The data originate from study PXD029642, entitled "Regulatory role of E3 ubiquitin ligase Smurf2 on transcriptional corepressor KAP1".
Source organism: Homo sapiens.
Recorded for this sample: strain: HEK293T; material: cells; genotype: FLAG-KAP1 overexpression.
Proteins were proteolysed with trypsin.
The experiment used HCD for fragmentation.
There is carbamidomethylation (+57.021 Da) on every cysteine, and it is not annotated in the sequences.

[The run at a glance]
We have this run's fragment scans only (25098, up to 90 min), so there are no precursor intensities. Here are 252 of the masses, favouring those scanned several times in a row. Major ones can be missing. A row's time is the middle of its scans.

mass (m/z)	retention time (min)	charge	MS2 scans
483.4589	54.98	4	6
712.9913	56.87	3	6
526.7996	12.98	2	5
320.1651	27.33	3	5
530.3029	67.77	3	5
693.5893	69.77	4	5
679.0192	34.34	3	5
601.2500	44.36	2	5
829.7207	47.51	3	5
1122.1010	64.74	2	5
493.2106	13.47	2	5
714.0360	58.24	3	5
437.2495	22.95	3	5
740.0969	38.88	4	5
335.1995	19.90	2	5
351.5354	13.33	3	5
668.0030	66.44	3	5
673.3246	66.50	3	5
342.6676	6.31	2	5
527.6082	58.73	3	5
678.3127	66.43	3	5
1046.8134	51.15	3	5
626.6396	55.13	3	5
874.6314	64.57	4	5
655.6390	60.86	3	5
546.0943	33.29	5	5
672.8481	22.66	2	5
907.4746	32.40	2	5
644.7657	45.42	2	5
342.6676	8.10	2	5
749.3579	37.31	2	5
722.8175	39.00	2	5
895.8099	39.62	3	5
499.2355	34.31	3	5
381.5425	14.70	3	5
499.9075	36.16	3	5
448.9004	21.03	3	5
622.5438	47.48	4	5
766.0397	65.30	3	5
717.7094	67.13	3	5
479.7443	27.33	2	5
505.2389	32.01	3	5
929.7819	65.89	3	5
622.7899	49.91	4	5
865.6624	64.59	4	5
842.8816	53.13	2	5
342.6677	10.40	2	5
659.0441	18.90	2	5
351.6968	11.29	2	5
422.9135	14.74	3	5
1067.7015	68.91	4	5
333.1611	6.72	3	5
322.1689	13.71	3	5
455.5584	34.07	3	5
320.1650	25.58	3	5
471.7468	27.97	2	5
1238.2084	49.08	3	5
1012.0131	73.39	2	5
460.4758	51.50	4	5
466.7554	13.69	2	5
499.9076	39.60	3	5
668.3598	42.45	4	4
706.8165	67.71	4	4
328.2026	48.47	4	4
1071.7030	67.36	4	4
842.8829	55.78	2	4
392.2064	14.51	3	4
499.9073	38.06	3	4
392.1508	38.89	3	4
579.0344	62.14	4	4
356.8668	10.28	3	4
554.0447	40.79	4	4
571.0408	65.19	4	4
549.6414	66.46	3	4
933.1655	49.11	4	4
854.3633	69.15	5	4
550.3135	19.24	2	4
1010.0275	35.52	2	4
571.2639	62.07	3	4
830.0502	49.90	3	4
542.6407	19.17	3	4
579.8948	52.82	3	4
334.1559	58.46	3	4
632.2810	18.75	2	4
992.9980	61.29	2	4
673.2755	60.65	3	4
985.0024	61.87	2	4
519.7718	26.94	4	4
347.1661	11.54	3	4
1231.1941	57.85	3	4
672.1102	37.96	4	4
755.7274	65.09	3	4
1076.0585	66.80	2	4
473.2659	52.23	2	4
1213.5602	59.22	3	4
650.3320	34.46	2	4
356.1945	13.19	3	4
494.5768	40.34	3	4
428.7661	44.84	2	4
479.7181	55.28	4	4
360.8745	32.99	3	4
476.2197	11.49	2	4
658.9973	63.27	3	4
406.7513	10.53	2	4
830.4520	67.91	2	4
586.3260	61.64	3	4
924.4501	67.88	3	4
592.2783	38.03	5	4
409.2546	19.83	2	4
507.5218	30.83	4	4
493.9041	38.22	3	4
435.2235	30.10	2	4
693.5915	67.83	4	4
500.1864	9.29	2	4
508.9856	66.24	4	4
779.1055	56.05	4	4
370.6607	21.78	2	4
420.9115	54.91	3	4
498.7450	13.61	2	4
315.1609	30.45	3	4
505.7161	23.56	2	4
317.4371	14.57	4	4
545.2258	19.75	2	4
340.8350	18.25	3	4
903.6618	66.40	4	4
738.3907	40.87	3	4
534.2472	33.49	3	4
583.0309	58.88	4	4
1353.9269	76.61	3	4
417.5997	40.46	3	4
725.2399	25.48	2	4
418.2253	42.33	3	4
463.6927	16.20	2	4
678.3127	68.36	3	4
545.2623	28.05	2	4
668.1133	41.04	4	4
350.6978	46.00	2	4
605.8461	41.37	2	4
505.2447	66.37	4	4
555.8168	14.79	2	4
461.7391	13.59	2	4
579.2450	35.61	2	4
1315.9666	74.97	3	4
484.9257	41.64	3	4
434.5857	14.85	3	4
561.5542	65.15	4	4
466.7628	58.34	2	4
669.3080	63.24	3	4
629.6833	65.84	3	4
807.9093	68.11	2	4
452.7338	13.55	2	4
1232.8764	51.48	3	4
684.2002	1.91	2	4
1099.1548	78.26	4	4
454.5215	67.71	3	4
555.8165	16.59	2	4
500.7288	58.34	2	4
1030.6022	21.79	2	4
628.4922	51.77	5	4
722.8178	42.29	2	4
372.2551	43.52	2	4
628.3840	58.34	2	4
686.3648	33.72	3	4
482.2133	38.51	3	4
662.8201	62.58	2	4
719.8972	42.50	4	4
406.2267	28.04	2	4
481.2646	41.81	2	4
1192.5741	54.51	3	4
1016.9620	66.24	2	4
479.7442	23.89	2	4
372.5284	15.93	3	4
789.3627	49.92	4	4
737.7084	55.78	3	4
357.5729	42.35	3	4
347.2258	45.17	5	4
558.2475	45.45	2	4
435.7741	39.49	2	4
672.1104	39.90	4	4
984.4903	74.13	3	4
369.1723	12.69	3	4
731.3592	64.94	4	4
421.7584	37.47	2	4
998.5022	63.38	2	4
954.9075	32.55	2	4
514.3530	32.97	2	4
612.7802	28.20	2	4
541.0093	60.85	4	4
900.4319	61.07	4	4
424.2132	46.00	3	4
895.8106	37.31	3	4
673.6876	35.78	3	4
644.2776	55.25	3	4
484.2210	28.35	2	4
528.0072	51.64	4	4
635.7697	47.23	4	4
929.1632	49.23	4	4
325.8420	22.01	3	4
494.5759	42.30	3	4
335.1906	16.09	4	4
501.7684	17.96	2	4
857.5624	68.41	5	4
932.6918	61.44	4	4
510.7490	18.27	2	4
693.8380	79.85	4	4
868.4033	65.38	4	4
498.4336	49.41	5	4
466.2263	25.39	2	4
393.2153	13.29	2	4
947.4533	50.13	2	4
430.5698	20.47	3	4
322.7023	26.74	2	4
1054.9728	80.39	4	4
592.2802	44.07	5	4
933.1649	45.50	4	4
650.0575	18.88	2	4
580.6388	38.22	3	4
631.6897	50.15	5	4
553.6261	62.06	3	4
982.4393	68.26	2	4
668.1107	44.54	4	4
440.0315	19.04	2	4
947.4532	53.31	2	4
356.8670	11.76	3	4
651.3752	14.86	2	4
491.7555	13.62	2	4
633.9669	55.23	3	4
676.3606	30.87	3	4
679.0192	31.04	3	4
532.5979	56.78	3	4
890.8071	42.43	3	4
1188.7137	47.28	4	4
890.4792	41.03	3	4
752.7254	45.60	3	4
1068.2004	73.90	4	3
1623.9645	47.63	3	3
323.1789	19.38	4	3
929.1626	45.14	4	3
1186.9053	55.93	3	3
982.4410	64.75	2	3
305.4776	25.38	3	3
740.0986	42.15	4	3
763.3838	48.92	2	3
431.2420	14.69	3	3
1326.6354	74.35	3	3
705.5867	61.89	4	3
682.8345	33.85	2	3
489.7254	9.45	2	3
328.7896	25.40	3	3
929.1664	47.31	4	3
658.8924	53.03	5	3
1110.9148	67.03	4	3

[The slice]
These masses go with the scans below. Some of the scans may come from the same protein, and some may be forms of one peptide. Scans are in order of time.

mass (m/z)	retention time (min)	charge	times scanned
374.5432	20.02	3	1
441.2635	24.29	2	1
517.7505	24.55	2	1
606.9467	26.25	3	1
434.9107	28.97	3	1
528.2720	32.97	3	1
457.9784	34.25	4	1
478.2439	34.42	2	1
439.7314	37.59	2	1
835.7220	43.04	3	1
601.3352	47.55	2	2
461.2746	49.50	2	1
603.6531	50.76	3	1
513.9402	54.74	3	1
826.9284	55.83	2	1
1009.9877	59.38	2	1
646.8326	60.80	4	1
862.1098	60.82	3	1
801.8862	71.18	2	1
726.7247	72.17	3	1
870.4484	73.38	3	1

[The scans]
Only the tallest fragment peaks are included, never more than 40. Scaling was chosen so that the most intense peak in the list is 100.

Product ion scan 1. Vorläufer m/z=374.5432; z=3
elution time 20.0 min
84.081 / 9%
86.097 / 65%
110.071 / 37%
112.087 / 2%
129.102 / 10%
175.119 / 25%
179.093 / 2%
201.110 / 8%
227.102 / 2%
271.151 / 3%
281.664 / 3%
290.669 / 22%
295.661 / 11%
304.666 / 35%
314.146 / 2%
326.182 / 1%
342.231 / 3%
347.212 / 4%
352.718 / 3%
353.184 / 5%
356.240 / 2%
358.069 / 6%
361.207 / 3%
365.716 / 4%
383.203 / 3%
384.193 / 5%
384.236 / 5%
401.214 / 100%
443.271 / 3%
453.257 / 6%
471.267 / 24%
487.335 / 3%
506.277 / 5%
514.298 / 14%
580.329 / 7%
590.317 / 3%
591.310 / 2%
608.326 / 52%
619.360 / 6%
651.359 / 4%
ID: RNISHIPER (confident, 99%)
Fragment matches:
84.081 / 9% "n/a"
86.097 / 65% "immonium L/I"
110.071 / 37% "immonium H"
112.087 / 2% "immonium R-NH3"
129.102 / 10% "n/a"
175.119 / 25% "y1"
179.093 / 2% "n/a"
201.110 / 8% "y3²⁺"
227.102 / 2% "internal PE"
271.151 / 3% "b2"
281.664 / 3% "n/a"
290.669 / 22% "n/a"
295.661 / 11% "b5-H2O²⁺"
304.666 / 35% "b5²⁺"
314.146 / 2% "n/a"
326.182 / 1% "y5²⁺"
342.231 / 3% "n/a"
347.212 / 4% "n/a"
352.718 / 3% "n/a"
353.184 / 5% "n/a"
356.240 / 2% "a3"
358.069 / 6% "n/a"
361.207 / 3% "b6²⁺"
365.716 / 4% "n/a"
383.203 / 3% "y3-H2O"
384.193 / 5% "n/a"
384.236 / 5% "b3"
401.214 / 100% "y3"
443.271 / 3% "a4"
453.257 / 6% "b4-H2O"
471.267 / 24% "b4"
487.335 / 3% "n/a"
506.277 / 5% "n/a"
514.298 / 14% "y4"
580.329 / 7% "a5"
590.317 / 3% "b5-H2O"
591.310 / 2% "n/a"
608.326 / 52% "b5"
619.360 / 6% "n/a"
651.359 / 4% "y5"

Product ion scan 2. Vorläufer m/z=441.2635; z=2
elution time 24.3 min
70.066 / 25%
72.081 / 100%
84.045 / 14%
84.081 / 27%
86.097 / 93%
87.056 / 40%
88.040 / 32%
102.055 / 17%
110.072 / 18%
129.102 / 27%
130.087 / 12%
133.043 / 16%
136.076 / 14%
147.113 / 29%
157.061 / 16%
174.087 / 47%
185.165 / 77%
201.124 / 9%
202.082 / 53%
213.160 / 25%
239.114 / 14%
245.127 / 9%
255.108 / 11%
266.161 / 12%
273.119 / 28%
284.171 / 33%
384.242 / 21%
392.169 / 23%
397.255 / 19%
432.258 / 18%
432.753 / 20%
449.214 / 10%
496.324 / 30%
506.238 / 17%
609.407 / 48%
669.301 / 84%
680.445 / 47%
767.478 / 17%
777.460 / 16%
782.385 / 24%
ID: NSALVIHK (confident, 99%)
Fragment matches:
70.066 / 25% "n/a"
72.081 / 100% "immonium V"
84.045 / 14% "n/a"
84.081 / 27% "immonium K-NH3"
86.097 / 93% "immonium L/I"
87.056 / 40% "a1"
88.040 / 32% "n/a"
102.055 / 17% "n/a"
110.072 / 18% "immonium H"
129.102 / 27% "y1-H2O"
130.087 / 12% "y1-NH3"
133.043 / 16% "n/a"
136.076 / 14% "n/a"
147.113 / 29% "y1"
157.061 / 16% "n/a"
174.087 / 47% "a2"
185.165 / 77% "internal LV-CO"
201.124 / 9% "n/a"
202.082 / 53% "b2"
213.160 / 25% "internal LV"
239.114 / 14% "n/a"
245.127 / 9% "a3"
255.108 / 11% "b3-H2O"
266.161 / 12% "y2-H2O"
273.119 / 28% "b3"
284.171 / 33% "y2"
384.242 / 21% "y7²⁺"
392.169 / 23% "n/a"
397.255 / 19% "y3"
432.258 / 18% "precursor-H2O²⁺"
432.753 / 20% "precursor-NH3²⁺"
449.214 / 10% "n/a"
496.324 / 30% "y4"
506.238 / 17% "n/a"
609.407 / 48% "y5"
669.301 / 84% "n/a"
680.445 / 47% "y6"
767.478 / 17% "y7"
777.460 / 16% "n/a"
782.385 / 24% "n/a"

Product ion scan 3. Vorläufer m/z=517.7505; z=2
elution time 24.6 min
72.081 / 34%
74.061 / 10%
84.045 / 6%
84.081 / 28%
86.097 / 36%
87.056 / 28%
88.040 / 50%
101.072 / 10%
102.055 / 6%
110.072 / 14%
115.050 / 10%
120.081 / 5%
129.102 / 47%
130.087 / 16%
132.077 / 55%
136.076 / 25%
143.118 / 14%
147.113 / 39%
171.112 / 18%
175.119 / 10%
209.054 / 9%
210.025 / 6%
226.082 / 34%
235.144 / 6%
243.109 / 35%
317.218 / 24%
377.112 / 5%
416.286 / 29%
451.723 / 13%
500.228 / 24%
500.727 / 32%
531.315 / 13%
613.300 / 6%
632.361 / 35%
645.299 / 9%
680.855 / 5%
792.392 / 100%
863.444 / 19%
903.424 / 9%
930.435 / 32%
ID: NQCTDVGIK (confident, 99%)
Fragment matches:
72.081 / 34% "immonium V"
74.061 / 10% "immonium T"
84.045 / 6% "immonium Q-NH3"
84.081 / 28% "immonium K-NH3"
86.097 / 36% "immonium L/I"
87.056 / 28% "a1"
88.040 / 50% "immonium D"
101.072 / 10% "immonium Q"
102.055 / 6% "n/a"
110.072 / 14% "n/a"
115.050 / 10% "n/a"
120.081 / 5% "n/a"
129.102 / 47% "y1-H2O"
130.087 / 16% "y1-NH3"
132.077 / 55% "n/a"
136.076 / 25% "n/a"
143.118 / 14% "internal GI-CO"
147.113 / 39% "y1"
171.112 / 18% "internal GI"
175.119 / 10% "n/a"
209.054 / 9% "n/a"
210.025 / 6% "n/a"
226.082 / 34% "b2-NH3"
235.144 / 6% "n/a"
243.109 / 35% "b2"
317.218 / 24% "y3"
377.112 / 5% "internal CTD"
416.286 / 29% "y4"
451.723 / 13% "y8-H2O²⁺"
500.228 / 24% "n/a"
500.727 / 32% "n/a"
531.315 / 13% "y5"
613.300 / 6% "n/a"
632.361 / 35% "y6"
645.299 / 9% "n/a"
680.855 / 5% "n/a"
792.392 / 100% "y7"
863.444 / 19% "n/a"
903.424 / 9% "y8-NH3"
930.435 / 32% "n/a"

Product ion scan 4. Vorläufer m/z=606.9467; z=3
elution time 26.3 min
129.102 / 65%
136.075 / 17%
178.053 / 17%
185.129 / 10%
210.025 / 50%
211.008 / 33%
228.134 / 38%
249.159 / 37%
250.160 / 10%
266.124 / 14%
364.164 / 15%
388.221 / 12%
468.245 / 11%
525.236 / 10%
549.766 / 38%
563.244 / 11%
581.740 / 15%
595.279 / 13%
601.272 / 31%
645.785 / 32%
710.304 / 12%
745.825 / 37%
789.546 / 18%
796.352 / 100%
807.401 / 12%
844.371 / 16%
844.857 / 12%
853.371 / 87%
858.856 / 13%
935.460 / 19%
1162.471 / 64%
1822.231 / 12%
ID: INTAEKPFECHQCGK (confident, 99%)
Fragment matches:
129.102 / 65% "y1-H2O"
136.075 / 17% "n/a"
178.053 / 17% "n/a"
185.129 / 10% "n/a"
210.025 / 50% "n/a"
211.008 / 33% "n/a"
228.134 / 38% "b2"
249.159 / 37% "n/a"
250.160 / 10% "n/a"
266.124 / 14% "internal HQ"
364.164 / 15% "y3"
388.221 / 12% "n/a"
468.245 / 11% "n/a"
525.236 / 10% "n/a"
549.766 / 38% "n/a"
563.244 / 11% "n/a"
581.740 / 15% "y9²⁺"
595.279 / 13% "n/a"
601.272 / 31% "precursor-NH3³⁺"
645.785 / 32% "y10²⁺"
710.304 / 12% "y11²⁺"
745.825 / 37% "y12²⁺"
789.546 / 18% "n/a"
796.352 / 100% "y13²⁺"
807.401 / 12% "n/a"
844.371 / 16% "y14-H2O²⁺"
844.857 / 12% "y14-NH3²⁺"
853.371 / 87% "y14²⁺"
858.856 / 13% "n/a"
935.460 / 19% "n/a"
1162.471 / 64% "y9"
1822.231 / 12% "n/a"

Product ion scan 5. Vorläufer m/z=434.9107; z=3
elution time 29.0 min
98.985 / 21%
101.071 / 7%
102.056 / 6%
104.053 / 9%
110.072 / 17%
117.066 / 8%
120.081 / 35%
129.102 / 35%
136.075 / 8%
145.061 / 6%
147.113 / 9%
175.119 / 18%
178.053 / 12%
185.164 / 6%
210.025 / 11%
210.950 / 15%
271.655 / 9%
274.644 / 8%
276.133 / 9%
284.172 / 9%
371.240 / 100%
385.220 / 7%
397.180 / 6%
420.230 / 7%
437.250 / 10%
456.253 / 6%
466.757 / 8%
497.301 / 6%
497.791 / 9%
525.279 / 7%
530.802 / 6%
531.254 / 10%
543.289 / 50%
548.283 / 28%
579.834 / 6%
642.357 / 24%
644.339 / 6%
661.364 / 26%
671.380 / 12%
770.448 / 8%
ID: KGSFQIVSATHK (confident, 99%)
Fragment matches:
98.985 / 21% "n/a"
101.071 / 7% "immonium Q"
102.056 / 6% "n/a"
104.053 / 9% "n/a"
110.072 / 17% "immonium H"
117.066 / 8% "internal GS-CO"
120.081 / 35% "immonium F"
129.102 / 35% "y1-H2O"
136.075 / 8% "n/a"
145.061 / 6% "internal GS"
147.113 / 9% "y1"
175.119 / 18% "n/a"
178.053 / 12% "n/a"
185.164 / 6% "n/a"
210.025 / 11% "n/a"
210.950 / 15% "n/a"
271.655 / 9% "n/a"
274.644 / 8% "b5²⁺"
276.133 / 9% "internal FQ"
284.172 / 9% "y2"
371.240 / 100% "n/a"
385.220 / 7% "y3"
397.180 / 6% "internal SATH"
420.230 / 7% "n/a"
437.250 / 10% "n/a"
456.253 / 6% "y4"
466.757 / 8% "n/a"
497.301 / 6% "n/a"
497.791 / 9% "n/a"
525.279 / 7% "y5-H2O"
530.802 / 6% "n/a"
531.254 / 10% "b5-NH3"
543.289 / 50% "y5"
548.283 / 28% "b5"
579.834 / 6% "n/a"
642.357 / 24% "y6"
644.339 / 6% "b6-NH3"
661.364 / 26% "b6"
671.380 / 12% "n/a"
770.448 / 8% "n/a"

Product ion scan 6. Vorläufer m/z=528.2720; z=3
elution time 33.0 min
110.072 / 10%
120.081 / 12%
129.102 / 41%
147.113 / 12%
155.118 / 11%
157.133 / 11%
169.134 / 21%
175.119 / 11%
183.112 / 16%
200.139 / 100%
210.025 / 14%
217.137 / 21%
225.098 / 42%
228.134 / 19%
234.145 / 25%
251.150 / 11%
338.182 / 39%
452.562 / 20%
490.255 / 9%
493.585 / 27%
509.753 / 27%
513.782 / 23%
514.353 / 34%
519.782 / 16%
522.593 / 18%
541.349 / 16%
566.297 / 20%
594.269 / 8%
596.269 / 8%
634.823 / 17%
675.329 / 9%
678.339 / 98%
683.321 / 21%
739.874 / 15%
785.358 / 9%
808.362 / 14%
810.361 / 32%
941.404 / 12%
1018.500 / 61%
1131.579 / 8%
ID: NISHIPERLCESK (confident, 99%)
Fragment matches:
110.072 / 10% "immonium H"
120.081 / 12% "n/a"
129.102 / 41% "y1-H2O"
147.113 / 12% "y1"
155.118 / 11% "n/a"
157.133 / 11% "n/a"
169.134 / 21% "n/a"
175.119 / 11% "n/a"
183.112 / 16% "n/a"
200.139 / 100% "a2"
210.025 / 14% "n/a"
217.137 / 21% "n/a"
225.098 / 42% "internal SH"
228.134 / 19% "b2"
234.145 / 25% "y2"
251.150 / 11% "internal HI"
338.182 / 39% "internal ISH"
452.562 / 20% "y11³⁺"
490.255 / 9% "y12³⁺"
493.585 / 27% "n/a"
509.753 / 27% "y8²⁺"
513.782 / 23% "n/a"
514.353 / 34% "n/a"
519.782 / 16% "n/a"
522.593 / 18% "precursor-NH3³⁺"
541.349 / 16% "n/a"
566.297 / 20% "y9²⁺"
594.269 / 8% "n/a"
596.269 / 8% "n/a"
634.823 / 17% "y10²⁺"
675.329 / 9% "b11²⁺"
678.339 / 98% "y11²⁺"
683.321 / 21% "n/a"
739.874 / 15% "n/a"
785.358 / 9% "internal PERLCE"
808.362 / 14% "n/a"
810.361 / 32% "n/a"
941.404 / 12% "n/a"
1018.500 / 61% "y8"
1131.579 / 8% "y9"

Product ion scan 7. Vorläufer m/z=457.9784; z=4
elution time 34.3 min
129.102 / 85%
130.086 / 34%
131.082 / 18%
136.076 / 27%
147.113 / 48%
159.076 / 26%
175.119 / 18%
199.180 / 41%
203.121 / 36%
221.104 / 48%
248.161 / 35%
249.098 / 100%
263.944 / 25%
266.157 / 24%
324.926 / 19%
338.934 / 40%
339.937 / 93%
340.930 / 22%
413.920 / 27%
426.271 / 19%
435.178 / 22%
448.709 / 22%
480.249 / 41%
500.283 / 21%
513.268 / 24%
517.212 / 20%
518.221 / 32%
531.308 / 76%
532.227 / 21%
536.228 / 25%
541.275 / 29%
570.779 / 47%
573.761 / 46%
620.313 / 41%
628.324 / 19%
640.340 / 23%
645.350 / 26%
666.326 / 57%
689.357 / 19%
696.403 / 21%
ID: IHHYNMSTSLNPMRK (fairly confident, 90%)
Fragment matches:
129.102 / 85% "y1-H2O"
130.086 / 34% "y1-NH3"
131.082 / 18% "n/a"
136.076 / 27% "immonium Y"
147.113 / 48% "y1"
159.076 / 26% "n/a"
175.119 / 18% "n/a"
199.180 / 41% "n/a"
203.121 / 36% "n/a"
221.104 / 48% "n/a"
248.161 / 35% "n/a"
249.098 / 100% "n/a"
263.944 / 25% "n/a"
266.157 / 24% "y4²⁺"
324.926 / 19% "n/a"
338.934 / 40% "n/a"
339.937 / 93% "n/a"
340.930 / 22% "n/a"
413.920 / 27% "n/a"
426.271 / 19% "n/a"
435.178 / 22% "n/a"
448.709 / 22% "n/a"
480.249 / 41% "n/a"
500.283 / 21% "n/a"
513.268 / 24% "n/a"
517.212 / 20% "n/a"
518.221 / 32% "n/a"
531.308 / 76% "y4"
532.227 / 21% "n/a"
536.228 / 25% "n/a"
541.275 / 29% "n/a"
570.779 / 47% "n/a"
573.761 / 46% "n/a"
620.313 / 41% "n/a"
628.324 / 19% "y5-NH3"
640.340 / 23% "n/a"
645.350 / 26% "y5"
666.326 / 57% "n/a"
689.357 / 19% "n/a"
696.403 / 21% "n/a"

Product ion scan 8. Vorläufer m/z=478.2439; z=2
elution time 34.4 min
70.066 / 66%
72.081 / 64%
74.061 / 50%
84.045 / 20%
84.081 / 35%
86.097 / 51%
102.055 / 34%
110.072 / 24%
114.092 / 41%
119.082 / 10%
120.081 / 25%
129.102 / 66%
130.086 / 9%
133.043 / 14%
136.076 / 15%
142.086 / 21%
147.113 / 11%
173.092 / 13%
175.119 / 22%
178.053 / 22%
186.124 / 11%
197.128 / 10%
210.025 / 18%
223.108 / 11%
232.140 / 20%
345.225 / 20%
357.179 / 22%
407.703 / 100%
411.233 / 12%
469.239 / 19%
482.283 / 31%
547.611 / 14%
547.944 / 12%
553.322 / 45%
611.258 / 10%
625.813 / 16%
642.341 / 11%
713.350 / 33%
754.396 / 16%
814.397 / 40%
ID: (+42.01)-VTCAHLGR (confident, 99%)
Fragment matches:
70.066 / 66% "n/a"
72.081 / 64% "immonium V"
74.061 / 50% "immonium T"
84.045 / 20% "n/a"
84.081 / 35% "n/a"
86.097 / 51% "immonium L/I"
102.055 / 34% "n/a"
110.072 / 24% "immonium H"
114.092 / 41% "a1"
119.082 / 10% "n/a"
120.081 / 25% "n/a"
129.102 / 66% "n/a"
130.086 / 9% "n/a"
133.043 / 14% "immonium C(cam)"
136.076 / 15% "n/a"
142.086 / 21% "b1"
147.113 / 11% "n/a"
173.092 / 13% "n/a"
175.119 / 22% "y1"
178.053 / 22% "n/a"
186.124 / 11% "n/a"
197.128 / 10% "n/a"
210.025 / 18% "n/a"
223.108 / 11% "n/a"
232.140 / 20% "y2"
345.225 / 20% "y3"
357.179 / 22% "y6²⁺"
407.703 / 100% "y7²⁺"
411.233 / 12% "n/a"
469.239 / 19% "precursor-H2O²⁺"
482.283 / 31% "y4"
547.611 / 14% "n/a"
547.944 / 12% "n/a"
553.322 / 45% "y5"
611.258 / 10% "b5"
625.813 / 16% "n/a"
642.341 / 11% "n/a"
713.350 / 33% "y6"
754.396 / 16% "n/a"
814.397 / 40% "y7"

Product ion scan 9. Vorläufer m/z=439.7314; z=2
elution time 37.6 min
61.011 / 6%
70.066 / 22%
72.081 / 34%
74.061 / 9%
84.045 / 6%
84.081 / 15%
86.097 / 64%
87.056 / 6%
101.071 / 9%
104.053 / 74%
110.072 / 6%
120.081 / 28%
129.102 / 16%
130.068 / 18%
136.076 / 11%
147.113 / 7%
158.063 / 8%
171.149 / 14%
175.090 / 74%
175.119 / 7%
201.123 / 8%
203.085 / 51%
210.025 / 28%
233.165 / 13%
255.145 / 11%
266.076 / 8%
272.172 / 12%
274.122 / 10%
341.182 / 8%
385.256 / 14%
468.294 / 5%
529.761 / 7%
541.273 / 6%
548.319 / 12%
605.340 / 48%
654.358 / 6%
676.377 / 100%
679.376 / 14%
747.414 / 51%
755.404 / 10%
ID: MAAGYLPR (confident, 99%)
Fragment matches:
61.011 / 6% "n/a"
70.066 / 22% "immonium P"
72.081 / 34% "n/a"
74.061 / 9% "n/a"
84.045 / 6% "n/a"
84.081 / 15% "n/a"
86.097 / 64% "immonium L/I"
87.056 / 6% "n/a"
101.071 / 9% "n/a"
104.053 / 74% "immonium M"
110.072 / 6% "n/a"
120.081 / 28% "n/a"
129.102 / 16% "n/a"
130.068 / 18% "n/a"
136.076 / 11% "immonium Y"
147.113 / 7% "n/a"
158.063 / 8% "n/a"
171.149 / 14% "n/a"
175.090 / 74% "a2"
175.119 / 7% "y1"
201.123 / 8% "n/a"
203.085 / 51% "b2"
210.025 / 28% "n/a"
233.165 / 13% "n/a"
255.145 / 11% "y2-NH3"
266.076 / 8% "n/a"
272.172 / 12% "y2"
274.122 / 10% "b3"
341.182 / 8% "n/a"
385.256 / 14% "y3"
468.294 / 5% "n/a"
529.761 / 7% "n/a"
541.273 / 6% "n/a"
548.319 / 12% "y4"
605.340 / 48% "y5"
654.358 / 6% "n/a"
676.377 / 100% "y6"
679.376 / 14% "n/a"
747.414 / 51% "y7"
755.404 / 10% "n/a"

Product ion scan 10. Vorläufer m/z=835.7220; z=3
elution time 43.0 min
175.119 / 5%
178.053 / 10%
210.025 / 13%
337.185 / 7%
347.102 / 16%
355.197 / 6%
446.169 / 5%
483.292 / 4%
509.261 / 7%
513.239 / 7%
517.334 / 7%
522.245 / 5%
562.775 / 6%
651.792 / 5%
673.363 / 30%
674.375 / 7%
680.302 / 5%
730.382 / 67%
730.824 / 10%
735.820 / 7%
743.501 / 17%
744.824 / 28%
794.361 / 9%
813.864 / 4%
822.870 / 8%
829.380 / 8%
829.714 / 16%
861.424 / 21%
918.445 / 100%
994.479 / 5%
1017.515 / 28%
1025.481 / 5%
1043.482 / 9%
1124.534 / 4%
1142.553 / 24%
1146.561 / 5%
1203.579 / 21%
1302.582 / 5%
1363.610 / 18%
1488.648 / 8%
ID: TPGVKPCESSVCGEVGMGPSSLNR (confident, 99%)
Fragment matches:
175.119 / 5% "y1"
178.053 / 10% "n/a"
210.025 / 13% "n/a"
337.185 / 7% "y6²⁺"
347.102 / 16% "internal CGE"
355.197 / 6% "b4"
446.169 / 5% "internal VCGE"
483.292 / 4% "b5"
509.261 / 7% "y10²⁺"
513.239 / 7% "b10-H2O²⁺"
517.334 / 7% "n/a"
522.245 / 5% "b10²⁺"
562.775 / 6% "b11-H2O²⁺"
651.792 / 5% "b12²⁺"
673.363 / 30% "y6"
674.375 / 7% "n/a"
680.302 / 5% "b13²⁺"
730.382 / 67% "y7"
730.824 / 10% "n/a"
735.820 / 7% "b14-H2O²⁺"
743.501 / 17% "n/a"
744.824 / 28% "b14²⁺"
794.361 / 9% "b15²⁺"
813.864 / 4% "b16-H2O²⁺"
822.870 / 8% "b16²⁺"
829.380 / 8% "n/a"
829.714 / 16% "precursor-H2O³⁺"
861.424 / 21% "y8"
918.445 / 100% "y9"
994.479 / 5% "n/a"
1017.515 / 28% "y10"
1025.481 / 5% "b10-H2O"
1043.482 / 9% "b10"
1124.534 / 4% "b11-H2O"
1142.553 / 24% "b11"
1146.561 / 5% "y11"
1203.579 / 21% "y12"
1302.582 / 5% "b12"
1363.610 / 18% "y13"
1488.648 / 8% "b14"

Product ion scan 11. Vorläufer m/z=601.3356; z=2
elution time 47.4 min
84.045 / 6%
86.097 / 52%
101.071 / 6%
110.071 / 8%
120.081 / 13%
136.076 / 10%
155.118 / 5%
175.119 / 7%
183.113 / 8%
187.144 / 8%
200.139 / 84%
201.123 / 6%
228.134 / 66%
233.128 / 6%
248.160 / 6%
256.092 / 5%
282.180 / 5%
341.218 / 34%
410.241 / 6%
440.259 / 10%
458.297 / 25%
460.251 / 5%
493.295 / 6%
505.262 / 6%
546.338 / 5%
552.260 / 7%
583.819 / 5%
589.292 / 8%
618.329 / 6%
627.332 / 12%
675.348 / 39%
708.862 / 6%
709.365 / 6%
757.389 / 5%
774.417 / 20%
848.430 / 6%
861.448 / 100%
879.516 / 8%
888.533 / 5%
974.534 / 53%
ID: NLISVGCPITK (confident, 99%)
Fragment matches:
84.045 / 6% "n/a"
86.097 / 52% "immonium L/I"
101.071 / 6% "n/a"
110.071 / 8% "n/a"
120.081 / 13% "n/a"
136.076 / 10% "n/a"
155.118 / 5% "n/a"
175.119 / 7% "n/a"
183.113 / 8% "internal IS-H2O"
187.144 / 8% "n/a"
200.139 / 84% "a2"
201.123 / 6% "internal IS"
228.134 / 66% "b2"
233.128 / 6% "n/a"
248.160 / 6% "y2"
256.092 / 5% "n/a"
282.180 / 5% "n/a"
341.218 / 34% "b3"
410.241 / 6% "b4-H2O"
440.259 / 10% "n/a"
458.297 / 25% "y4"
460.251 / 5% "n/a"
493.295 / 6% "n/a"
505.262 / 6% "n/a"
546.338 / 5% "n/a"
552.260 / 7% "n/a"
583.819 / 5% "n/a"
589.292 / 8% "n/a"
618.329 / 6% "y5"
627.332 / 12% "n/a"
675.348 / 39% "y6"
708.862 / 6% "n/a"
709.365 / 6% "n/a"
757.389 / 5% "y7-NH3"
774.417 / 20% "y7"
848.430 / 6% "n/a"
861.448 / 100% "y8"
879.516 / 8% "n/a"
888.533 / 5% "n/a"
974.534 / 53% "y9"

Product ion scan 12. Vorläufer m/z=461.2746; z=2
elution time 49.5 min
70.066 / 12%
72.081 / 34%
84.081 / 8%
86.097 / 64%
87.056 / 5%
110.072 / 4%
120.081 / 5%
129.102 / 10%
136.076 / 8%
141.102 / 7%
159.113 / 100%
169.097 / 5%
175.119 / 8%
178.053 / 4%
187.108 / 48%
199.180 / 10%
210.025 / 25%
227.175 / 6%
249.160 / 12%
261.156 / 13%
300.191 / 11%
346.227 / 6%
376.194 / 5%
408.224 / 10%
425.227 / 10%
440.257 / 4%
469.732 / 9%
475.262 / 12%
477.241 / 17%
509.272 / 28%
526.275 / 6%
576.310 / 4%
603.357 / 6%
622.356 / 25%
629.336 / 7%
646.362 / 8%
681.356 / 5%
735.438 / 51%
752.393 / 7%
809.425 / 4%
ID: SVLLTFNK (confident, 99%)
Fragment matches:
70.066 / 12% "n/a"
72.081 / 34% "immonium V"
84.081 / 8% "immonium K-NH3"
86.097 / 64% "immonium L/I"
87.056 / 5% "immonium N"
110.072 / 4% "n/a"
120.081 / 5% "immonium F"
129.102 / 10% "y1-H2O"
136.076 / 8% "n/a"
141.102 / 7% "n/a"
159.113 / 100% "a2"
169.097 / 5% "b2-H2O"
175.119 / 8% "n/a"
178.053 / 4% "n/a"
187.108 / 48% "b2"
199.180 / 10% "internal LL-CO"
210.025 / 25% "n/a"
227.175 / 6% "internal LL"
249.160 / 12% "n/a"
261.156 / 13% "y2"
300.191 / 11% "b3"
346.227 / 6% "n/a"
376.194 / 5% "n/a"
408.224 / 10% "y3"
425.227 / 10% "n/a"
440.257 / 4% "n/a"
469.732 / 9% "n/a"
475.262 / 12% "n/a"
477.241 / 17% "n/a"
509.272 / 28% "y4"
526.275 / 6% "n/a"
576.310 / 4% "n/a"
603.357 / 6% "n/a"
622.356 / 25% "y5"
629.336 / 7% "n/a"
646.362 / 8% "n/a"
681.356 / 5% "n/a"
735.438 / 51% "y6"
752.393 / 7% "n/a"
809.425 / 4% "n/a"

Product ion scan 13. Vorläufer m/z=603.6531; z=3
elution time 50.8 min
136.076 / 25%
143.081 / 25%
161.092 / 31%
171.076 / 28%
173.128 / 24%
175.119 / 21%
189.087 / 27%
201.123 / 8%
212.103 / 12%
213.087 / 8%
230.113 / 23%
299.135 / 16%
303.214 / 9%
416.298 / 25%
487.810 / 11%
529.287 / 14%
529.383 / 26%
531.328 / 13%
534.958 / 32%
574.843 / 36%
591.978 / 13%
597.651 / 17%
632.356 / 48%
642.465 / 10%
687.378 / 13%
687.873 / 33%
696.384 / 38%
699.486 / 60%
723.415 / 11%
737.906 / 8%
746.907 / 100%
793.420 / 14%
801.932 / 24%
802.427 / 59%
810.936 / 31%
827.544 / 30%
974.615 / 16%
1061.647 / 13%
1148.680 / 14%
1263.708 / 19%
ID: STQTQDSSFQGLILKR (confident, 99%)
Fragment matches:
136.076 / 25% "n/a"
143.081 / 25% "n/a"
161.092 / 31% "a2"
171.076 / 28% "b2-H2O"
173.128 / 24% "n/a"
175.119 / 21% "y1"
189.087 / 27% "b2"
201.123 / 8% "n/a"
212.103 / 12% "internal TQ-H2O"
213.087 / 8% "n/a"
230.113 / 23% "internal TQ"
299.135 / 16% "b3-H2O"
303.214 / 9% "y2"
416.298 / 25% "y3"
487.810 / 11% "y8²⁺"
529.287 / 14% "n/a"
529.383 / 26% "y4"
531.328 / 13% "y9²⁺"
534.958 / 32% "n/a"
574.843 / 36% "y10²⁺"
591.978 / 13% "n/a"
597.651 / 17% "precursor-H2O³⁺"
632.356 / 48% "y11²⁺"
642.465 / 10% "y5"
687.378 / 13% "y12-H2O²⁺"
687.873 / 33% "y12-NH3²⁺"
696.384 / 38% "y12²⁺"
699.486 / 60% "y6"
723.415 / 11% "n/a"
737.906 / 8% "y13-H2O²⁺"
746.907 / 100% "y13²⁺"
793.420 / 14% "n/a"
801.932 / 24% "y14-H2O²⁺"
802.427 / 59% "y14-NH3²⁺"
810.936 / 31% "y14²⁺"
827.544 / 30% "y7"
974.615 / 16% "y8"
1061.647 / 13% "y9"
1148.680 / 14% "y10"
1263.708 / 19% "y11"

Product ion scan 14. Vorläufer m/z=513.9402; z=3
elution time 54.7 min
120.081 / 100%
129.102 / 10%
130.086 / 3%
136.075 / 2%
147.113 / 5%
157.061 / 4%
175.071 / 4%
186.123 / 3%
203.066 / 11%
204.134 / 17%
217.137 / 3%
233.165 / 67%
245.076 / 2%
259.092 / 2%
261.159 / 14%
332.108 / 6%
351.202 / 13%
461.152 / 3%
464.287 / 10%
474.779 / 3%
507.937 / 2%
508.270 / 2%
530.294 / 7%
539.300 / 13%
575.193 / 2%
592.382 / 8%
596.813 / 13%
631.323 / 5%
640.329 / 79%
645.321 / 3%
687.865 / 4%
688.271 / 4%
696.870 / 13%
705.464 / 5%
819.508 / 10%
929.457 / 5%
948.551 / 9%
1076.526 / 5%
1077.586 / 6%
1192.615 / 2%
ID: FLSDEENLKLFGK (confident, 99%)
Fragment matches:
120.081 / 100% "immonium F"
129.102 / 10% "y1-H2O"
130.086 / 3% "y1-NH3"
136.075 / 2% "n/a"
147.113 / 5% "y1"
157.061 / 4% "n/a"
175.071 / 4% "internal SD-CO"
186.123 / 3% "y2-H2O"
203.066 / 11% "internal SD"
204.134 / 17% "y2"
217.137 / 3% "n/a"
233.165 / 67% "a2"
245.076 / 2% "internal DE"
259.092 / 2% "internal EE"
261.159 / 14% "b2"
332.108 / 6% "internal SDE"
351.202 / 13% "y3"
461.152 / 3% "internal SDEE"
464.287 / 10% "y4"
474.779 / 3% "y8²⁺"
507.937 / 2% "precursor-H2O³⁺"
508.270 / 2% "precursor-H2O³⁺ M+1"
530.294 / 7% "y9-H2O²⁺"
539.300 / 13% "y9²⁺"
575.193 / 2% "n/a"
592.382 / 8% "y5"
596.813 / 13% "y10²⁺"
631.323 / 5% "y11-H2O²⁺"
640.329 / 79% "y11²⁺"
645.321 / 3% "n/a"
687.865 / 4% "y12-H2O²⁺"
688.271 / 4% "n/a"
696.870 / 13% "y12²⁺"
705.464 / 5% "y6"
819.508 / 10% "y7"
929.457 / 5% "n/a"
948.551 / 9% "y8"
1076.526 / 5% "b9"
1077.586 / 6% "y9"
1192.615 / 2% "y10"

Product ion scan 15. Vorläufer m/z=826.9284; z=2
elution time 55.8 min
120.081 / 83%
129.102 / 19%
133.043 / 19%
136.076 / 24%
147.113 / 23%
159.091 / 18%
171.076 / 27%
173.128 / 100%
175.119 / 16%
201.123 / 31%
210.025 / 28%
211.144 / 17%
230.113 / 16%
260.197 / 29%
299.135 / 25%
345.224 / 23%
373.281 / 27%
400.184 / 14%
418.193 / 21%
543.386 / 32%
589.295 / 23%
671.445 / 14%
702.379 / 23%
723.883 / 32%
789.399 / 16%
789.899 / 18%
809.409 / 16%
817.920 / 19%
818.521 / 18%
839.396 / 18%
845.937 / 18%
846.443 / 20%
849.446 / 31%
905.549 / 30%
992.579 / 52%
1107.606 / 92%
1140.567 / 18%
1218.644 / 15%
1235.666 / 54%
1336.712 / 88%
Relative to scan 13, the neutral mass is about 156.10 Da lighter. Moved by the same mass: that scan's y2 to 147.113 (y1 here), y3 to 260.197 (y2 here), y4 to 373.281 (y3 here), y6 to 543.386 (y5 here), y7 to 671.445 (y6 here).
ID: STQTQDSSFQGLILK (confident, 99%)
Fragment matches:
120.081 / 83% "immonium F"
129.102 / 19% "y1-H2O"
133.043 / 19% "n/a"
136.076 / 24% "n/a"
147.113 / 23% "y1"
159.091 / 18% "n/a"
171.076 / 27% "b2-H2O"
173.128 / 100% "n/a"
175.119 / 16% "n/a"
201.123 / 31% "n/a"
210.025 / 28% "n/a"
211.144 / 17% "n/a"
230.113 / 16% "internal TQ"
260.197 / 29% "y2"
299.135 / 25% "b3-H2O"
345.224 / 23% "n/a"
373.281 / 27% "y3"
400.184 / 14% "b4-H2O"
418.193 / 21% "b4"
543.386 / 32% "y5"
589.295 / 23% "n/a"
671.445 / 14% "y6"
702.379 / 23% "n/a"
723.883 / 32% "y13-H2O²⁺"
789.399 / 16% "n/a"
789.899 / 18% "n/a"
809.409 / 16% "n/a"
817.920 / 19% "precursor-H2O²⁺"
818.521 / 18% "y7"
839.396 / 18% "n/a"
845.937 / 18% "n/a"
846.443 / 20% "n/a"
849.446 / 31% "n/a"
905.549 / 30% "y8"
992.579 / 52% "y9"
1107.606 / 92% "y10"
1140.567 / 18% "n/a"
1218.644 / 15% "y11-NH3"
1235.666 / 54% "y11"
1336.712 / 88% "y12"

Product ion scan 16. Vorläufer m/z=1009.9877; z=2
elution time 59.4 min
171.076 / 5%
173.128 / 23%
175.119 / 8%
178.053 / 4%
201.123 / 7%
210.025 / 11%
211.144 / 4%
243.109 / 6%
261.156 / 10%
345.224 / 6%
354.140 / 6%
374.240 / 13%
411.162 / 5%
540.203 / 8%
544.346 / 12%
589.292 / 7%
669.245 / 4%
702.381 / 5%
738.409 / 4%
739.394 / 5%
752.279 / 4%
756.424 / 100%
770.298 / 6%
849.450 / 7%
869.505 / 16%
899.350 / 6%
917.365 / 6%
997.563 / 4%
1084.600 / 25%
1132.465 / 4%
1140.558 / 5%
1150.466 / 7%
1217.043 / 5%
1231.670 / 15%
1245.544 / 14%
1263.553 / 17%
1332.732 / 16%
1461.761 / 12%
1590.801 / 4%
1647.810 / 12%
ID: EGGQGEETFSQIPDGILNK (confident, 99%)
Fragment matches:
171.076 / 5% "n/a"
173.128 / 23% "n/a"
175.119 / 8% "n/a"
178.053 / 4% "n/a"
201.123 / 7% "n/a"
210.025 / 11% "n/a"
211.144 / 4% "internal IP"
243.109 / 6% "internal GGQ"
261.156 / 10% "y2"
345.224 / 6% "n/a"
354.140 / 6% "b4-H2O"
374.240 / 13% "y3"
411.162 / 5% "b5-H2O"
540.203 / 8% "b6-H2O"
544.346 / 12% "y5"
589.292 / 7% "n/a"
669.245 / 4% "b7-H2O"
702.381 / 5% "n/a"
738.409 / 4% "y7-H2O"
739.394 / 5% "y7-NH3"
752.279 / 4% "n/a"
756.424 / 100% "y7"
770.298 / 6% "b8-H2O"
849.450 / 7% "n/a"
869.505 / 16% "y8"
899.350 / 6% "n/a"
917.365 / 6% "b9-H2O"
997.563 / 4% "y9"
1084.600 / 25% "y10"
1132.465 / 4% "n/a"
1140.558 / 5% "n/a"
1150.466 / 7% "b11"
1217.043 / 5% "n/a"
1231.670 / 15% "y11"
1245.544 / 14% "b12-H2O"
1263.553 / 17% "b12"
1332.732 / 16% "n/a"
1461.761 / 12% "y13"
1590.801 / 4% "y14"
1647.810 / 12% "y15"

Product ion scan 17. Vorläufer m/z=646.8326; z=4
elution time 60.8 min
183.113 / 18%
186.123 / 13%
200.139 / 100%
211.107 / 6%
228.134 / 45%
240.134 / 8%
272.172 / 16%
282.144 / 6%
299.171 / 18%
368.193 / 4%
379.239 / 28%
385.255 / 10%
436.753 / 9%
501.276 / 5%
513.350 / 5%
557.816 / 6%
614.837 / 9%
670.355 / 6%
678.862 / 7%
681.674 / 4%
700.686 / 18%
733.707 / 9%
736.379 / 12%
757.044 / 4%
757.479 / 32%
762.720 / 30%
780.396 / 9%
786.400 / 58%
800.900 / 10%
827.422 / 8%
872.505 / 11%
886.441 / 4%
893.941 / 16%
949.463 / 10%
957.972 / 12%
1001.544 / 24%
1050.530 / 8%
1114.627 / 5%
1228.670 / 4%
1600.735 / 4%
ID: NLASVGKQWEDQNIEDPFKIPR (confident, 99%)
Fragment matches:
183.113 / 18% "n/a"
186.123 / 13% "internal GK"
200.139 / 100% "a2"
211.107 / 6% "b2-NH3"
228.134 / 45% "b2"
240.134 / 8% "n/a"
272.172 / 16% "y2"
282.144 / 6% "b3-NH3"
299.171 / 18% "b3"
368.193 / 4% "b4-H2O"
379.239 / 28% "y6²⁺"
385.255 / 10% "y3"
436.753 / 9% "y7²⁺"
501.276 / 5% "y8²⁺"
513.350 / 5% "y4"
557.816 / 6% "y9²⁺"
614.837 / 9% "y10²⁺"
670.355 / 6% "y11-NH3²⁺"
678.862 / 7% "y11²⁺"
681.674 / 4% "y16³⁺"
700.686 / 18% "y17³⁺"
733.707 / 9% "y18³⁺"
736.379 / 12% "y12²⁺"
757.044 / 4% "n/a"
757.479 / 32% "y6"
762.720 / 30% "y19³⁺"
780.396 / 9% "n/a"
786.400 / 58% "y20³⁺"
800.900 / 10% "y13²⁺"
827.422 / 8% "n/a"
872.505 / 11% "y7"
886.441 / 4% "n/a"
893.941 / 16% "y14²⁺"
949.463 / 10% "y15-NH3²⁺"
957.972 / 12% "y15²⁺"
1001.544 / 24% "y8"
1050.530 / 8% "y17²⁺"
1114.627 / 5% "y9"
1228.670 / 4% "y10"
1600.735 / 4% "n/a"

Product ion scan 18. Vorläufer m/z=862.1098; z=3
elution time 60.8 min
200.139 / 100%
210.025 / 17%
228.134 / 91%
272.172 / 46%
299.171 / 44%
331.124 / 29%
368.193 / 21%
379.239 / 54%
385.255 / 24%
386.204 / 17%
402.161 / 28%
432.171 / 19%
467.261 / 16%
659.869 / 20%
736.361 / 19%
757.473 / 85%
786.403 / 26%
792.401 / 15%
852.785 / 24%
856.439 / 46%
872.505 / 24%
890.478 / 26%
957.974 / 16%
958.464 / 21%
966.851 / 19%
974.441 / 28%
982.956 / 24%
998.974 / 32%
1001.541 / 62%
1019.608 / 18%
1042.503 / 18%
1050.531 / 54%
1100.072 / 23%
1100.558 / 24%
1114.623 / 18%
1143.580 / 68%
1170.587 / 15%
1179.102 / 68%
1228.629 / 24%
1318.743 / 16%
The same neutral mass as scan 17, in a different charge state and at about the same time. The peaks in common include that scan's y6, y6²⁺, y7, y8, y9, y15²⁺, y17²⁺ and y20³⁺.
ID: NLASVGKQWEDQNIEDPFKIPR (confident, 99%)
Fragment matches:
200.139 / 100% "a2"
210.025 / 17% "n/a"
228.134 / 91% "b2"
272.172 / 46% "y2"
299.171 / 44% "b3"
331.124 / 29% "n/a"
368.193 / 21% "b4-H2O"
379.239 / 54% "y6²⁺"
385.255 / 24% "y3"
386.204 / 17% "b4"
402.161 / 28% "n/a"
432.171 / 19% "n/a"
467.261 / 16% "b5-H2O"
659.869 / 20% "n/a"
736.361 / 19% "n/a"
757.473 / 85% "y6"
786.403 / 26% "y20³⁺"
792.401 / 15% "b14²⁺"
852.785 / 24% "n/a"
856.439 / 46% "precursor-NH3³⁺"
872.505 / 24% "y7"
890.478 / 26% "n/a"
957.974 / 16% "y15²⁺"
958.464 / 21% "n/a"
966.851 / 19% "n/a"
974.441 / 28% "n/a"
982.956 / 24% "n/a"
998.974 / 32% "n/a"
1001.541 / 62% "y8"
1019.608 / 18% "n/a"
1042.503 / 18% "n/a"
1050.531 / 54% "y17²⁺"
1100.072 / 23% "y18²⁺"
1100.558 / 24% "n/a"
1114.623 / 18% "y9"
1143.580 / 68% "y19²⁺"
1170.587 / 15% "y20-NH3²⁺"
1179.102 / 68% "y20²⁺"
1228.629 / 24% "n/a"
1318.743 / 16% "n/a"

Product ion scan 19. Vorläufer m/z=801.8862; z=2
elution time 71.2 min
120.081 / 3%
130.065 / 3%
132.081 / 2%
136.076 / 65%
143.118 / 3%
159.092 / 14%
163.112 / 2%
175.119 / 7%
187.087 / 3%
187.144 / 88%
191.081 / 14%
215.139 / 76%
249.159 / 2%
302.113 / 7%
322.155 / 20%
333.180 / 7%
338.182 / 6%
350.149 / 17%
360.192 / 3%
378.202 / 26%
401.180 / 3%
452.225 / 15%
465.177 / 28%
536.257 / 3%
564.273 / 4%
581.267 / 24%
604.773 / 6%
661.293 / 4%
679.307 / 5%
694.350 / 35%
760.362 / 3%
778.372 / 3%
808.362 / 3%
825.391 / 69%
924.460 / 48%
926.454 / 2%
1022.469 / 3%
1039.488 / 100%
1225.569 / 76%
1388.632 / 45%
ID: TLYWDVMLENYR (confident, 99%)
Fragment matches:
120.081 / 3% "n/a"
130.065 / 3% "n/a"
132.081 / 2% "n/a"
136.076 / 65% "immonium Y"
143.118 / 3% "n/a"
159.092 / 14% "immonium W"
163.112 / 2% "n/a"
175.119 / 7% "y1"
187.087 / 3% "n/a"
187.144 / 88% "a2"
191.081 / 14% "n/a"
215.139 / 76% "b2"
249.159 / 2% "n/a"
302.113 / 7% "internal WD"
322.155 / 20% "internal YW-CO"
333.180 / 7% "n/a"
338.182 / 6% "y2"
350.149 / 17% "internal YW"
360.192 / 3% "b3-H2O"
378.202 / 26% "b3"
401.180 / 3% "internal WDV"
452.225 / 15% "y3"
465.177 / 28% "internal YWD"
536.257 / 3% "n/a"
564.273 / 4% "n/a"
581.267 / 24% "y4"
604.773 / 6% "y9-NH3²⁺"
661.293 / 4% "b5-H2O"
679.307 / 5% "b5"
694.350 / 35% "y5"
760.362 / 3% "b6-H2O"
778.372 / 3% "b6"
808.362 / 3% "y6-NH3"
825.391 / 69% "y6"
924.460 / 48% "y7"
926.454 / 2% "n/a"
1022.469 / 3% "y8-NH3"
1039.488 / 100% "y8"
1225.569 / 76% "y9"
1388.632 / 45% "y10"

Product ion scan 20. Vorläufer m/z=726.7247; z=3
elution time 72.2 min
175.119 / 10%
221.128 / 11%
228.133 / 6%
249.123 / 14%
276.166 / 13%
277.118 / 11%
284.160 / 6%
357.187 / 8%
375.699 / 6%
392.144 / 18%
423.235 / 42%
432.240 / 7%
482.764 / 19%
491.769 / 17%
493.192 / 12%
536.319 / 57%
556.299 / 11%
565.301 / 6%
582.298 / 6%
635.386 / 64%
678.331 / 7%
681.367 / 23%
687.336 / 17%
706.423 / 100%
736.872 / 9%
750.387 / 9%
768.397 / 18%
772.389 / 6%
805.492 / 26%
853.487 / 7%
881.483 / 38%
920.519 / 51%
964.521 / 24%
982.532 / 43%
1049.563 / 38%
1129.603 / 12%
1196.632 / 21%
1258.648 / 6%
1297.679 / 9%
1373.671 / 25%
ID: EARPQVSLTFEDVAVLFTR (confident, 99%)
Fragment matches:
175.119 / 10% "y1"
221.128 / 11% "internal TF-CO"
228.133 / 6% "internal QV"
249.123 / 14% "internal TF"
276.166 / 13% "y2"
277.118 / 11% "internal FE"
284.160 / 6% "n/a"
357.187 / 8% "b3"
375.699 / 6% "b7-H2O²⁺"
392.144 / 18% "internal FED"
423.235 / 42% "y3"
432.240 / 7% "b8-H2O²⁺"
482.764 / 19% "b9-H2O²⁺"
491.769 / 17% "b9²⁺"
493.192 / 12% "internal TFED"
536.319 / 57% "y4"
556.299 / 11% "b10-H2O²⁺"
565.301 / 6% "b10²⁺"
582.298 / 6% "b5"
635.386 / 64% "y5"
678.331 / 7% "b12-H2O²⁺"
681.367 / 23% "b6"
687.336 / 17% "b12²⁺"
706.423 / 100% "y6"
736.872 / 9% "b13²⁺"
750.387 / 9% "b7-H2O"
768.397 / 18% "b7"
772.389 / 6% "b14²⁺"
805.492 / 26% "y7"
853.487 / 7% "a8"
881.483 / 38% "b8"
920.519 / 51% "y8"
964.521 / 24% "b9-H2O"
982.532 / 43% "b9"
1049.563 / 38% "y9"
1129.603 / 12% "b10"
1196.632 / 21% "y10"
1258.648 / 6% "b11"
1297.679 / 9% "y11"
1373.671 / 25% "b12"

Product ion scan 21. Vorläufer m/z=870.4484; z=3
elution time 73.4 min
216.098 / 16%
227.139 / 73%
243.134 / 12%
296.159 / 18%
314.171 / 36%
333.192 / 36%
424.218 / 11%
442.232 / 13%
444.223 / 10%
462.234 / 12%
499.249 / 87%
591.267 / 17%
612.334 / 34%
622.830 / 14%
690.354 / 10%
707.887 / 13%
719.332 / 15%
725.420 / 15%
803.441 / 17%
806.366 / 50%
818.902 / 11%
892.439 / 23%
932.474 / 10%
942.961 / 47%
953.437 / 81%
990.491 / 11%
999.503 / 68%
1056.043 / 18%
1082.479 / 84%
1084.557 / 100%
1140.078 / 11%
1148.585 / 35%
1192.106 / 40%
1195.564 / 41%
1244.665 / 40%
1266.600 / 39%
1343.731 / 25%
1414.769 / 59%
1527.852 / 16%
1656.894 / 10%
ID: (+42.01)-ALSQGLLTFRDVAIEFSQEEWK (confident, 99%)
Fragment matches:
216.098 / 16% "internal SQ"
227.139 / 73% "b2"
243.134 / 12% "internal IE"
296.159 / 18% "b3-H2O"
314.171 / 36% "b3"
333.192 / 36% "y2"
424.218 / 11% "b4-H2O"
442.232 / 13% "b4"
444.223 / 10% "y3-H2O"
462.234 / 12% "y3"
499.249 / 87% "b5"
591.267 / 17% "n/a"
612.334 / 34% "b6"
622.830 / 14% "b11²⁺"
690.354 / 10% "n/a"
707.887 / 13% "b13²⁺"
719.332 / 15% "y5"
725.420 / 15% "b7"
803.441 / 17% "n/a"
806.366 / 50% "y6"
818.902 / 11% "y13²⁺"
892.439 / 23% "y14²⁺"
932.474 / 10% "n/a"
942.961 / 47% "y15²⁺"
953.437 / 81% "y7"
990.491 / 11% "y16-H2O²⁺"
999.503 / 68% "y16²⁺"
1056.043 / 18% "y17²⁺"
1082.479 / 84% "y8"
1084.557 / 100% "y18²⁺"
1140.078 / 11% "y19-NH3²⁺"
1148.585 / 35% "y19²⁺"
1192.106 / 40% "y20²⁺"
1195.564 / 41% "y9"
1244.665 / 40% "b11"
1266.600 / 39% "y10"
1343.731 / 25% "b12"
1414.769 / 59% "b13"
1527.852 / 16% "b14"
1656.894 / 10% "b15"

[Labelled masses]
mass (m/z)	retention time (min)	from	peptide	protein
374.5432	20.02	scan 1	RNISHIPER	ZNF627
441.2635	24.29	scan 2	NSALVIHK	ZNF845 (or a close relative)
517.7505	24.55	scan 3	NQCTDVGIK	ZNF554
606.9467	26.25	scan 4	INTAEKPFECHQCGK	ZNF554
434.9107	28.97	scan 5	KGSFQIVSATHK	ZNF354A
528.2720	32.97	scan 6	NISHIPERLCESK	ZNF627
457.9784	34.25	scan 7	IHHYNMSTSLNPMRK	ZNF684
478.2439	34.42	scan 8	(+42.01)-VTCAHLGR	ZNF554
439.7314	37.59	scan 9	MAAGYLPR	ZNF554
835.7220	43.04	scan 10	TPGVKPCESSVCGEVGMGPSSLNR	ZNF627
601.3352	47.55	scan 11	NLISVGCPITK	ZNF684
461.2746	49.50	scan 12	SVLLTFNK	ZNF684
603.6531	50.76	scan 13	STQTQDSSFQGLILKR	ZNF354A
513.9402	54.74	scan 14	FLSDEENLKLFGK	PTS
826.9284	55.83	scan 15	STQTQDSSFQGLILK	ZNF354A
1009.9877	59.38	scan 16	EGGQGEETFSQIPDGILNK	ZNF627
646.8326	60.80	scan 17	NLASVGKQWEDQNIEDPFKIPR	ZNF627
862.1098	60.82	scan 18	NLASVGKQWEDQNIEDPFKIPR	ZNF627
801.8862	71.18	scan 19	TLYWDVMLENYR	ZNF684
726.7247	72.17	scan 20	EARPQVSLTFEDVAVLFTR	ZNF354A
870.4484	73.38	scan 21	(+42.01)-ALSQGLLTFRDVAIEFSQEEWK	ZNF845 (or a close relative)

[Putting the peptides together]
- Scans 1, 6, 10, 16, 17 and 18: 5 peptides of Zinc finger protein 627 (ZNF627, Q7L945). These scans cover residues 39-93 and 95-118 of its 461 residues.
- Scans 2 and 21: 2 peptides of Zinc finger protein 845 (ZNF845, Q96IR2). These scans cover residues 2-23 and 311-318 of its 970 residues. Each could also come from a close relative.
- Scans 3, 4, 8 and 9: 4 peptides of Zinc finger protein 554 (ZNF554, Q86TJ5). These scans cover residues 2-9, 32-39, 89-97 and 317-331 of its 538 residues.
- Scans 5, 13, 15 and 20: 4 peptides of Zinc finger protein 354A (ZNF354A, O60765). These scans cover residues 7-25, 96-111 and 139-150 of its 605 residues.
- Scans 7, 11, 12 and 19: 4 peptides of Zinc finger protein 684 (ZNF684, Q5T5D7). These scans cover residues 31-53, 102-109 and 116-130 of its 378 residues.